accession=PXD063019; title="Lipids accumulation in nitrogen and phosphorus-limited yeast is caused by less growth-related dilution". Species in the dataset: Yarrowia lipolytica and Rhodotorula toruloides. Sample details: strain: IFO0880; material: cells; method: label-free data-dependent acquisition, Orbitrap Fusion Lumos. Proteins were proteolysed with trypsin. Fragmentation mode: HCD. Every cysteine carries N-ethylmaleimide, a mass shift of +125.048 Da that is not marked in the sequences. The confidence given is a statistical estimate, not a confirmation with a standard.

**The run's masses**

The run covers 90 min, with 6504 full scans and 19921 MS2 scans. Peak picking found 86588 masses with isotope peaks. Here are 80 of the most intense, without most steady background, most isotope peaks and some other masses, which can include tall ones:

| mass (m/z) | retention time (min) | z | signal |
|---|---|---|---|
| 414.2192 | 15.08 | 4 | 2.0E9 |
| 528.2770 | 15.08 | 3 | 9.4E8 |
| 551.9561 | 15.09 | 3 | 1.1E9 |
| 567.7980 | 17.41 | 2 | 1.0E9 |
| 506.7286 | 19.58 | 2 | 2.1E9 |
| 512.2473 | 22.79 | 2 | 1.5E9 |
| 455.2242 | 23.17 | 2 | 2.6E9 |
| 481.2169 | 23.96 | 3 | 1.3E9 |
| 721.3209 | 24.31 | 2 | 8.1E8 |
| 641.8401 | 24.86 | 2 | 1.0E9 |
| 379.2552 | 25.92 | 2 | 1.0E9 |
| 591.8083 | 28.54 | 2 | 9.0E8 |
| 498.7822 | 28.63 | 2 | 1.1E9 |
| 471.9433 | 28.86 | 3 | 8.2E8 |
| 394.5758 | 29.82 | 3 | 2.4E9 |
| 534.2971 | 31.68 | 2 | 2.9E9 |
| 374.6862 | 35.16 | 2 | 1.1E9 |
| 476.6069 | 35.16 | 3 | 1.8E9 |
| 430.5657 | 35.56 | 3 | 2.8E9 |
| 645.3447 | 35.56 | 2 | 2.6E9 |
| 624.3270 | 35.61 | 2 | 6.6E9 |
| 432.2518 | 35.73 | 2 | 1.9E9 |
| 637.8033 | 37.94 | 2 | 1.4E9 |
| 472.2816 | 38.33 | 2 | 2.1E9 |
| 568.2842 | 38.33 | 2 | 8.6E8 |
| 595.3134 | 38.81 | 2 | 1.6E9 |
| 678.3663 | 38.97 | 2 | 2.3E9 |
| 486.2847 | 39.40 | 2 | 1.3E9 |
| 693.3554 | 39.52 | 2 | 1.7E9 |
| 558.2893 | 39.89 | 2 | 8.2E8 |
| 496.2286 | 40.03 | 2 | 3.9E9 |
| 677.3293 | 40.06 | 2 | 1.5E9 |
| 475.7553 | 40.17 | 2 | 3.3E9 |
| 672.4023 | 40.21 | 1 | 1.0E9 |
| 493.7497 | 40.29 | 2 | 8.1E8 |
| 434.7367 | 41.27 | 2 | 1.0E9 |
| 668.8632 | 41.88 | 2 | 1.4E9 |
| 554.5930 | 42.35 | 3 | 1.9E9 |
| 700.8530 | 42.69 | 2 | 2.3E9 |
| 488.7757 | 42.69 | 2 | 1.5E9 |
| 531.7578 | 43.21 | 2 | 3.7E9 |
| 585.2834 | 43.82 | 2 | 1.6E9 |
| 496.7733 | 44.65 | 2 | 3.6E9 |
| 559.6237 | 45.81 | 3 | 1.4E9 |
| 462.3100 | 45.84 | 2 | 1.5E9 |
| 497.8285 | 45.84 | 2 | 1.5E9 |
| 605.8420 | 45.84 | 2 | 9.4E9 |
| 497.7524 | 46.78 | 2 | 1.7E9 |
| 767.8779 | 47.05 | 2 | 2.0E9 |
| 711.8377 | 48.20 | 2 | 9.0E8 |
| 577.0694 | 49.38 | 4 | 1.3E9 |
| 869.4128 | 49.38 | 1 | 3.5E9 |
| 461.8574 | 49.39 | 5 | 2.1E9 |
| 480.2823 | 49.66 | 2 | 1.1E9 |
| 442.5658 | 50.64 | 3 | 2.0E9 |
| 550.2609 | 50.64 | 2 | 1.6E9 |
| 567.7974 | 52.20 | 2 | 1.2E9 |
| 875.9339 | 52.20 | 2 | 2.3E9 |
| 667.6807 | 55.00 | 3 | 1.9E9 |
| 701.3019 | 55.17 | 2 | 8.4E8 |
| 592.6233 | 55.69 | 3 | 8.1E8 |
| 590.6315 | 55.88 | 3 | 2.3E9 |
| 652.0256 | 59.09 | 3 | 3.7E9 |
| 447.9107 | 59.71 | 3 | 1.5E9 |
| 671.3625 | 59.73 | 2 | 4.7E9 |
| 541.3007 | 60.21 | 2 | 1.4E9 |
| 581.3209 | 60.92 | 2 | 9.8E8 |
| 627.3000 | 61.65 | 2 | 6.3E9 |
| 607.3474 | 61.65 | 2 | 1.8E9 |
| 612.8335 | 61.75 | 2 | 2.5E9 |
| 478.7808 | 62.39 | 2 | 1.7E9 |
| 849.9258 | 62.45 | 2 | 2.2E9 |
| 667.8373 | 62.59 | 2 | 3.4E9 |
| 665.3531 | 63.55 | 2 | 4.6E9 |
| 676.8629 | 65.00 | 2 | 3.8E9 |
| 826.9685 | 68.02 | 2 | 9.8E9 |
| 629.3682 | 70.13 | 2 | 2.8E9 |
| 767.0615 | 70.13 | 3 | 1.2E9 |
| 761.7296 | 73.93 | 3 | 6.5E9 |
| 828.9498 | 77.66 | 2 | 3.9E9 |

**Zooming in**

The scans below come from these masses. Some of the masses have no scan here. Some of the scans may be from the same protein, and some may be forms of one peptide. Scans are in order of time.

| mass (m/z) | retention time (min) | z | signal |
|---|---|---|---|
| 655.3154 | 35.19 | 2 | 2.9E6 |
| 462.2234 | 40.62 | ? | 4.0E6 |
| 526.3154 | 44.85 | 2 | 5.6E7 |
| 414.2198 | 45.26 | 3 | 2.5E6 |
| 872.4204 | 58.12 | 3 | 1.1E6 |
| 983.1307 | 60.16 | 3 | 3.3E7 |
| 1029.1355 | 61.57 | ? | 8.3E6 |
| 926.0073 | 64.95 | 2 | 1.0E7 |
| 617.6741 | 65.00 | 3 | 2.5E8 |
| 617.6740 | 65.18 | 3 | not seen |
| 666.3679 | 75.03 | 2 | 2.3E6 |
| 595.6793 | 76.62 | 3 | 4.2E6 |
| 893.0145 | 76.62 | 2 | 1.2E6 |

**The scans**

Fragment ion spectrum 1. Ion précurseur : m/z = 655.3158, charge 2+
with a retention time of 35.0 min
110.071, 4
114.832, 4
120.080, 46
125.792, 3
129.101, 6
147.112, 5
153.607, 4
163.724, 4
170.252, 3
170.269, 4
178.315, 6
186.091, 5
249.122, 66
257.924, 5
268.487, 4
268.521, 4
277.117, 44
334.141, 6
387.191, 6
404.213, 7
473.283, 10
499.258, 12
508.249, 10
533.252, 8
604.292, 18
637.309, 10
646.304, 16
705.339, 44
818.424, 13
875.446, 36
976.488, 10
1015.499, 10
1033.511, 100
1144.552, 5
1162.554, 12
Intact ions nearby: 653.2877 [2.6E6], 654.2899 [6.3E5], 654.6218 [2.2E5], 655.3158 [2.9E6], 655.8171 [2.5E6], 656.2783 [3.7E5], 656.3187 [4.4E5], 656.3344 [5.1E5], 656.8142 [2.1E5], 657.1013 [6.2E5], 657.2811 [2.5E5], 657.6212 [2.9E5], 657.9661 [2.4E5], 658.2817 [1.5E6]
Sequence: FEGTGLTAEQEK 99%
Ion assignments: 120.08 (imm F); 129.10 (y(1)-H2O); 147.11 (y(1)); 249.12 (a(2)); 277.12 (b(2)); 334.14 (b(3)); 404.21 (y(3)); 508.25 (y(10)-H2O^2+); 533.25 (y(4)); 604.29 (y(5)); 646.30 (p-H2O^2+); 705.34 (y(6)); 818.42 (y(7)); 875.45 (y(8)); 976.49 (y(9)); 1015.50 (y(10)-H2O); 1033.51 (y(10)); 1144.55 (y(11)-H2O); 1162.55 (y(11))

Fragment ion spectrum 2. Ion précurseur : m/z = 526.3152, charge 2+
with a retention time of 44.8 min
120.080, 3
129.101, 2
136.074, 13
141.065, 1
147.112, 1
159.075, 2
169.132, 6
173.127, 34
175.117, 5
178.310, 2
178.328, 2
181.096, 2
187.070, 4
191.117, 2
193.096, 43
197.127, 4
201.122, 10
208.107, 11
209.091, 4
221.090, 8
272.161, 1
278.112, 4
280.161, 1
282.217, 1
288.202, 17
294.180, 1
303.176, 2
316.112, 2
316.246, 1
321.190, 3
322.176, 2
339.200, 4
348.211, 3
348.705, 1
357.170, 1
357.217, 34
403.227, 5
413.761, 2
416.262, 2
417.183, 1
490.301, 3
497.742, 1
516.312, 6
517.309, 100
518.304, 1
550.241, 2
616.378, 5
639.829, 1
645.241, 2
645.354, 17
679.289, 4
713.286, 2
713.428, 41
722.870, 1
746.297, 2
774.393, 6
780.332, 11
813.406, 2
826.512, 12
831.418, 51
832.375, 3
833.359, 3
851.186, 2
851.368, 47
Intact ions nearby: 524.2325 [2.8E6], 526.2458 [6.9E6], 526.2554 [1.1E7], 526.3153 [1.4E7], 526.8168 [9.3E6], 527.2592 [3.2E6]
Sequence: QPIPVTIQR 99%
Ion assignments: 169.13 (internal PV-CO); 173.13 (internal VT-CO); 175.12 (y(1)); 197.13 (internal PV); 201.12 (internal VT); 208.11 (b(2)-H2O); 209.09 (b(2)-NH3); 303.18 (y(2)); 321.19 (b(3)-H2O); 322.18 (b(3)-NH3); 339.20 (b(3)); 348.21 (y(6)-H2O^2+); 348.71 (y(6)-NH3^2+); 357.22 (y(6)^2+); 413.76 (y(7)^2+); 416.26 (y(3)); 517.31 (y(4)); 518.30 (b(5)-NH3); 616.38 (y(5)); 713.43 (y(6)); 826.51 (y(7))
Probably co-isolated: GYGEEIDLR/2 at m/z 526.26, with 221.09 (b(2)); 278.11 (b(3)); 288.20 (y(2)); 403.23 (y(3)); 516.31 (y(4)); 645.35 (y(5)); 774.39 (y(6)); 831.42 (y(7))

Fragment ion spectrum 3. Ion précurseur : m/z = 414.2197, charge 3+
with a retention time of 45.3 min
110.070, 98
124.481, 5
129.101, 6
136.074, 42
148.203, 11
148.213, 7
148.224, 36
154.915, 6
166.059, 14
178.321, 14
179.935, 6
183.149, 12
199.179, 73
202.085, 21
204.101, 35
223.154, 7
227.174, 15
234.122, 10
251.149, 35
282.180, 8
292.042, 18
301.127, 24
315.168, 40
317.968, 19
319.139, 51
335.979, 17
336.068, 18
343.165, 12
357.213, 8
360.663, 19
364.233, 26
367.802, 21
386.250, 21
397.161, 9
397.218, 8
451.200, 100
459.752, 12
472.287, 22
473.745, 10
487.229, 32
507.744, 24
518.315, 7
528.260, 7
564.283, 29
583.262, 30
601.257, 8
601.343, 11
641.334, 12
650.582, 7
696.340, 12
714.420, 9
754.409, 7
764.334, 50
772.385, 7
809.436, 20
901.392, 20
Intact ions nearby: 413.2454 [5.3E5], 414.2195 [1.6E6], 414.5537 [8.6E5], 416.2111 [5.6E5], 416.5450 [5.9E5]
Sequence: ILIHYNPAHY 99%
Ion assignments: 110.07 (imm H); 136.07 (imm Y); 199.18 (a(2)); 223.15 (internal IH-CO); 227.17 (b(2)); 251.15 (internal IH); 301.13 (y(2)-H2O); 319.14 (y(2)); 364.23 (internal LIH); 451.20 (y(7)^2+); 487.23 (y(4)); 507.74 (y(8)^2+); 564.28 (y(9)^2+); 764.33 (y(6)); 901.39 (y(7))

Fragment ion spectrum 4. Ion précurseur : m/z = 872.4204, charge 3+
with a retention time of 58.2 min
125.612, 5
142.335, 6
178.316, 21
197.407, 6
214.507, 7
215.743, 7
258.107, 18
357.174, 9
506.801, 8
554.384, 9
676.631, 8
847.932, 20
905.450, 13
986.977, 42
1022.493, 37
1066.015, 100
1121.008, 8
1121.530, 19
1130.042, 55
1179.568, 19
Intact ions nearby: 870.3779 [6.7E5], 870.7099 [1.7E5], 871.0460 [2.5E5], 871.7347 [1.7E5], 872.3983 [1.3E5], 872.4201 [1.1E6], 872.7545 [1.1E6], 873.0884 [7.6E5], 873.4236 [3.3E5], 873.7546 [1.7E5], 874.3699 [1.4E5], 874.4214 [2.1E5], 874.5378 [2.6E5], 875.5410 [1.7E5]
Sequence: AGEVQSAYDNLRPAPDMAISPEQR 90%
Ion assignments: 258.11 (b(3)); 357.17 (b(4)); 847.93 (y(15)^2+); 905.45 (y(16)^2+); 986.98 (y(17)^2+); 1022.49 (y(18)^2+); 1066.02 (y(19)^2+); 1121.53 (y(20)-NH3^2+); 1130.04 (y(20)^2+); 1179.57 (y(21)^2+)

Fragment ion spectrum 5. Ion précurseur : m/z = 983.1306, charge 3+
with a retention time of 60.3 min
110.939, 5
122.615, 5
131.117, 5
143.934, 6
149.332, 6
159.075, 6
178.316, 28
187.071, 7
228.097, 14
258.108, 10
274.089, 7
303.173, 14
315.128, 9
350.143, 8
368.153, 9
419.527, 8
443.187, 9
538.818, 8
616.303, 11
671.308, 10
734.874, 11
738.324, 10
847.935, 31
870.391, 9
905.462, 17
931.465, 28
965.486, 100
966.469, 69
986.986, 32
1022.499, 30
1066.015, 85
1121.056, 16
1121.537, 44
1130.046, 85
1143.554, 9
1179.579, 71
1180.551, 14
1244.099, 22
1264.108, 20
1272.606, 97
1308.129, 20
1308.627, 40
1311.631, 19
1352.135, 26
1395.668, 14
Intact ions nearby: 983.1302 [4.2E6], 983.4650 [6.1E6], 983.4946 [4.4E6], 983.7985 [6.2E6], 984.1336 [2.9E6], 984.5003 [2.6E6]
Relative to scan 4, the neutral mass is about 332.13 Da heavier. Recurring here: scan 4's y(15)^2+, y(16)^2+, y(17)^2+, y(18)^2+, y(19)^2+, y(20)^2+ and y(21)^2+.
Sequence: ASSSAGEVQSAYDNLRPAPDMAISPEQR 99%
Ion assignments: 159.08 (b(2)); 187.07 (internal GE); 228.10 (b(3)-H2O); 258.11 (internal EQ); 303.17 (y(2)); 315.13 (b(4)-H2O); 443.19 (b(6)-H2O); 616.30 (y(5)); 671.31 (b(8)-H2O); 847.94 (y(15)^2+); 905.46 (y(16)^2+); 931.47 (y(8)); 986.99 (y(17)^2+); 1022.50 (y(18)^2+); 1066.02 (y(19)^2+); 1121.54 (y(20)-NH3^2+); 1130.05 (y(20)^2+); 1143.55 (y(10)); 1179.58 (y(21)^2+); 1244.10 (y(22)^2+); 1264.11 (y(23)-NH3^2+); 1272.61 (y(23)^2+); 1308.13 (y(24)^2+); 1308.63 (y(24)^2+ isotope); 1311.63 (y(12))

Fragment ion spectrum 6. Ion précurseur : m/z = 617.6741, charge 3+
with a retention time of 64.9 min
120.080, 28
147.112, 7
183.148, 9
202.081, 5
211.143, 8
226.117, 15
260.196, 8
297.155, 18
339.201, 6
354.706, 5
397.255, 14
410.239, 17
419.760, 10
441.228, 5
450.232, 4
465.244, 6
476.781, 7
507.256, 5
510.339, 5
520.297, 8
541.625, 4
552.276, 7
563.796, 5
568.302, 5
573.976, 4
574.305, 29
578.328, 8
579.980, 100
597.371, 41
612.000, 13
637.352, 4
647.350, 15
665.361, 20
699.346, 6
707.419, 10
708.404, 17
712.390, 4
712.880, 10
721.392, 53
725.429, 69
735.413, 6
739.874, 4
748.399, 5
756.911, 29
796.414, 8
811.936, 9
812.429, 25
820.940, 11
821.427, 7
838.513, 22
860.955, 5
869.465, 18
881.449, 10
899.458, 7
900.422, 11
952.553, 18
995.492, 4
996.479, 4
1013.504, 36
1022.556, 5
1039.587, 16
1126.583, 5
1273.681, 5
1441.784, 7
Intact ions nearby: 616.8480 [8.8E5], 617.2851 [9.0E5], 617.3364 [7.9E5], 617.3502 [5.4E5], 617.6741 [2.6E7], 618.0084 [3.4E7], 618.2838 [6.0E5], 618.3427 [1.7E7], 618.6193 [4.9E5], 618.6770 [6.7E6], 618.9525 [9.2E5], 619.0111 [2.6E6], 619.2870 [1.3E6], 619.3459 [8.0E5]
Sequence: IPQAPASFSNIQSLHLK 99%
Ion assignments: 120.08 (imm F); 147.11 (y(1)); 183.15 (a(2)); 202.08 (internal SN); 211.14 (b(2)); 226.12 (internal PQ); 260.20 (y(2)); 297.16 (internal PQA); 339.20 (b(3)); 354.71 (y(6)-NH3^2+); 397.26 (y(3)); 410.24 (b(4)); 419.76 (y(7)^2+); 465.24 (internal PQAPA); 476.78 (y(8)^2+); 510.34 (y(4)); 520.30 (y(9)^2+); 552.28 (internal PQAPAS); 578.33 (b(6)); 579.98 (y(16)^3+); 597.37 (y(5)); 612.00 (p-NH3^3+); 637.35 (y(11)^2+); 647.35 (b(7)-H2O); 665.36 (b(7)); 707.42 (y(6)-H2O); 708.40 (y(6)-NH3); 712.39 (y(13)-H2O^2+); 712.88 (y(13)-NH3^2+); 721.39 (y(13)^2+); 725.43 (y(6)); 748.40 (y(14)-NH3^2+); 756.91 (y(14)^2+); 796.41 (b(15)^2+); 811.94 (y(15)-H2O^2+); 812.43 (b(8)); 820.94 (y(15)^2+); 838.51 (y(7)); 860.96 (y(16)-NH3^2+); 869.47 (y(16)^2+); 881.45 (b(9)-H2O); 899.46 (b(9)); 952.55 (y(8)); 995.49 (b(10)-H2O); 996.48 (b(10)-NH3); 1013.50 (b(10)); 1022.56 (y(9)-NH3); 1039.59 (y(9)); 1126.58 (b(11)); 1273.68 (y(11)); 1441.78 (y(13))

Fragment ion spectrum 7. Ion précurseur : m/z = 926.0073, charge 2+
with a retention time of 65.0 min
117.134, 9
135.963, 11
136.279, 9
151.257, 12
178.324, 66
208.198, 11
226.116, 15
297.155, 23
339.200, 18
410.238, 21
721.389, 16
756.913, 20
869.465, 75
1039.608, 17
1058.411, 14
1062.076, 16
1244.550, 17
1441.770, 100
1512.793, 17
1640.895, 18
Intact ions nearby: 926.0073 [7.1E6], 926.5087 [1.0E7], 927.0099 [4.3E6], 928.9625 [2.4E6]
Same neutral mass as scan 6, at another charge and at about the same time. The peaks in common include that scan's b(3), b(4), y(13), y(13)^2+, y(14)^2+ and y(16)^2+.
Sequence: IPQAPASFSNIQSLHLK 90%
Ion assignments: 226.12 (internal PQ); 297.16 (internal PQA); 339.20 (b(3)); 410.24 (b(4)); 721.39 (y(13)^2+); 756.91 (y(14)^2+); 869.47 (y(16)^2+); 1441.77 (y(13)); 1512.79 (y(14))

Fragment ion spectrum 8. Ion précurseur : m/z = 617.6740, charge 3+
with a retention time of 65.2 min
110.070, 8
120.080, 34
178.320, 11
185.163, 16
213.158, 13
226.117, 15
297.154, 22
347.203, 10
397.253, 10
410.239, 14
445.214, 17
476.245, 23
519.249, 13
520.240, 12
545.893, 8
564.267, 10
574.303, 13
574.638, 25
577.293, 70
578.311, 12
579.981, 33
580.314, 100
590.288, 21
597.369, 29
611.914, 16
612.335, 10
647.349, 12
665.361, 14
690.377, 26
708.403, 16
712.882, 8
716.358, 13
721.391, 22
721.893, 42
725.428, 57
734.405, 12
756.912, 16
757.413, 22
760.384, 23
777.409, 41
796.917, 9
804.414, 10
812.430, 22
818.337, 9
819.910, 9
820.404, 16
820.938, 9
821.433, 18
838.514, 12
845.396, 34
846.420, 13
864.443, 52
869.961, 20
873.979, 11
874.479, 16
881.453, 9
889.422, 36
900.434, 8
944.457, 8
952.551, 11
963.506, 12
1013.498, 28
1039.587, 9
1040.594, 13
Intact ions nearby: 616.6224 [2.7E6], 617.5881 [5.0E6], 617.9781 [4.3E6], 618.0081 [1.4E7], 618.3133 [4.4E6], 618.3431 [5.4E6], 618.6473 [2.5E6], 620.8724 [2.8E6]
The same neutral mass as scan 7, in a different charge state and at about the same time. Recurring here: scan 7's b(4), y(13)^2+ and y(14)^2+.
Sequence: IPQAPASFSNIQSLHLK 99%
Ion assignments: 110.07 (imm H); 120.08 (imm F); 297.15 (internal PQA); 397.25 (y(3)); 410.24 (b(4)); 579.98 (y(16)^3+); 597.37 (y(5)); 647.35 (b(7)-H2O); 665.36 (b(7)); 708.40 (y(6)-NH3); 712.88 (y(13)-NH3^2+); 721.39 (y(13)^2+); 725.43 (y(6)); 756.91 (y(14)^2+); 757.41 (y(14)^2+ isotope); 812.43 (b(8)); 820.94 (y(15)^2+); 838.51 (y(7)); 881.45 (b(9)-H2O); 952.55 (y(8)); 1013.50 (b(10)); 1039.59 (y(9))

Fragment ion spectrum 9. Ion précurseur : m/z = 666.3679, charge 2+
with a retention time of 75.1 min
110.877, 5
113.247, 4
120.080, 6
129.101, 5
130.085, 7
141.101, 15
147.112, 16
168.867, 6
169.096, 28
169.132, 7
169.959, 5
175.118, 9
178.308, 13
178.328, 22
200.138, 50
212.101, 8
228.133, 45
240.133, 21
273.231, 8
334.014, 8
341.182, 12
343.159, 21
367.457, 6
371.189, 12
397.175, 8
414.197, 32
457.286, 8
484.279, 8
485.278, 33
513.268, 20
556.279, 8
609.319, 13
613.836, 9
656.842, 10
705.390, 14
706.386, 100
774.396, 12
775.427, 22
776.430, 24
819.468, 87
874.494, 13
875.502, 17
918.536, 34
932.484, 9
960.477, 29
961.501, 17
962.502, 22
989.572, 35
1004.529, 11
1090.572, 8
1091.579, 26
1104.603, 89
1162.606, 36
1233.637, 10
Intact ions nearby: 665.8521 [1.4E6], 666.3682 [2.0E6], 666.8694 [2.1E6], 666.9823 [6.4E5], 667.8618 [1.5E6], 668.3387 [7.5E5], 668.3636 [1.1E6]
Sequence: NLDAVLPYIASR 99%
Ion assignments: 175.12 (y(1)); 200.14 (a(2)); 228.13 (b(2)); 343.16 (b(3)); 397.18 (b(4)-NH3); 414.20 (b(4)); 513.27 (b(5)); 609.32 (b(6)-NH3); 705.39 (b(7)-H2O); 706.39 (y(6)); 819.47 (y(7)); 918.54 (y(8)); 989.57 (y(9)); 1104.60 (y(10))

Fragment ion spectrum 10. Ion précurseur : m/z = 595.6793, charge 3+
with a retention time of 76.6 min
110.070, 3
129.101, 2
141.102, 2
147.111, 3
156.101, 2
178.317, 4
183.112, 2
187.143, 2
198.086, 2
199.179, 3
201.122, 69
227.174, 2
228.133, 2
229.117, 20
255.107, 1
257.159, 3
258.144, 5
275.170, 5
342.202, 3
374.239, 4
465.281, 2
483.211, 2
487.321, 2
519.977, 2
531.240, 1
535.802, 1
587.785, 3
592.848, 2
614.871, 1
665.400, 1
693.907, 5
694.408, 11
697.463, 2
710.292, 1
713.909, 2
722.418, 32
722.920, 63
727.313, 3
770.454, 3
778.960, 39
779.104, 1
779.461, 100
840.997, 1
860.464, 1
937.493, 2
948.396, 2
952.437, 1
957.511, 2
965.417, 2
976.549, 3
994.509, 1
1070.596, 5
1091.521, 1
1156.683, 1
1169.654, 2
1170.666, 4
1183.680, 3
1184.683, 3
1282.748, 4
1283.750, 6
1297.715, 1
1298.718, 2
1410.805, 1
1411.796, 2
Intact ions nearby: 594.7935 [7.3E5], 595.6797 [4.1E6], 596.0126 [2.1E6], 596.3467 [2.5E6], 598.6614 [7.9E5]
Sequence: N(+0.98)ILGGTVFREPIIVQK 98%
Ion assignments: 129.10 (y(1)-H2O); 147.11 (y(1)); 199.18 (internal IL-CO); 201.12 (a(2)); 227.17 (internal IL); 228.13 (internal VQ); 229.12 (b(2)); 257.16 (y(2)-H2O); 258.14 (y(2)-NH3); 275.17 (y(2)); 342.20 (b(3)); 374.24 (y(3)); 487.32 (y(4)); 614.87 (y(10)^2+); 665.40 (y(11)^2+); 693.91 (y(12)^2+); 697.46 (y(6)); 713.91 (y(13)-NH3^2+); 722.42 (y(13)^2+); 770.45 (y(14)-NH3^2+); 778.96 (y(14)^2+); 1298.72 (b(12)); 1411.80 (b(13))

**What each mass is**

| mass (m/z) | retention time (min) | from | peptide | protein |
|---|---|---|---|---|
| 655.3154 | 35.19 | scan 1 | FEGTGLTAEQEK | BY PROTMAP: gi|472585733|gb|EMS23284.1| ribosomal protein L1 superfamily protein [Rhodosporidium toruloides NP11] gi|647400578|emb|CDR46175.1| RHTO0S12e01244g1_1 [Rhodosporidium toruloides] (A0A0K3CQR5) |
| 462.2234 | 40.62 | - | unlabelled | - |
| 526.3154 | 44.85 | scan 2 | QPIPVTIQR | BY PROTMAP: gi|472585733|gb|EMS23284.1| ribosomal protein L1 superfamily protein [Rhodosporidium toruloides NP11] gi|647400578|emb|CDR46175.1| RHTO0S12e01244g1_1 [Rhodosporidium toruloides] (A0A0K3CQR5) |
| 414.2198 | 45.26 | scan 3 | ILIHYNPAHY | Protein farnesyltransferase/geranylgeranyltransferase type-1 subunit alpha (A0A0K3C8X1) |
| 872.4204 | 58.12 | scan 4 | AGEVQSAYDNLRPAPDMAISPEQR | isocitrate dehydrogenase (NADP(+)) (A0A0K3CMN9) |
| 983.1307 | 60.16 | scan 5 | ASSSAGEVQSAYDNLRPAPDMAISPEQR | isocitrate dehydrogenase (NADP(+)) (A0A0K3CMN9) |
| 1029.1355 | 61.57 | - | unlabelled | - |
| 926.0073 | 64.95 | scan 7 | IPQAPASFSNIQSLHLK | BY PROTMAP: gi|472585733|gb|EMS23284.1| ribosomal protein L1 superfamily protein [Rhodosporidium toruloides NP11] gi|647400578|emb|CDR46175.1| RHTO0S12e01244g1_1 [Rhodosporidium toruloides] (A0A0K3CQR5) |
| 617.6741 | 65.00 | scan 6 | IPQAPASFSNIQSLHLK | BY PROTMAP: gi|472585733|gb|EMS23284.1| ribosomal protein L1 superfamily protein [Rhodosporidium toruloides NP11] gi|647400578|emb|CDR46175.1| RHTO0S12e01244g1_1 [Rhodosporidium toruloides] (A0A0K3CQR5) |
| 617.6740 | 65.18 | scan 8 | IPQAPASFSNIQSLHLK | BY PROTMAP: gi|472585733|gb|EMS23284.1| ribosomal protein L1 superfamily protein [Rhodosporidium toruloides NP11] gi|647400578|emb|CDR46175.1| RHTO0S12e01244g1_1 [Rhodosporidium toruloides] (A0A0K3CQR5) |
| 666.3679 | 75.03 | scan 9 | NLDAVLPYIASR | BY PROTMAP: gi|472585733|gb|EMS23284.1| ribosomal protein L1 superfamily protein [Rhodosporidium toruloides NP11] gi|647400578|emb|CDR46175.1| RHTO0S12e01244g1_1 [Rhodosporidium toruloides] (A0A0K3CQR5) |
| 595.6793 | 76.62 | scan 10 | N(+0.98)ILGGTVFREPIIVQK | isocitrate dehydrogenase (NADP(+)) (A0A0K3CMN9) |
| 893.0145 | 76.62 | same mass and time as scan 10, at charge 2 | N(+0.98)ILGGTVFREPIIVQK | isocitrate dehydrogenase (NADP(+)) (A0A0K3CMN9) |

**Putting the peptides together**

- Scans 1, 2, 6, 7, 8 and 9: 4 peptides of BY PROTMAP: gi|472585733|gb|EMS23284.1| ribosomal protein L1 superfamily protein [Rhodosporidium toruloides NP11] gi|647400578|emb|CDR46175.1| RHTO0S12e01244g1_1 [Rhodosporidium toruloides] (FGENESH: predicted gene_14.206, A0A0K3CQR5). These scans cover residues 188-196, 238-266 and 284-295 of its 389 residues.
- Scans 4, 5 and 10: 3 peptides of isocitrate dehydrogenase (NADP(+)) (FGENESH: predicted gene_15.66, A0A0K3CMN9). These scans cover residues 82-109 and 207-222 of its 522 residues.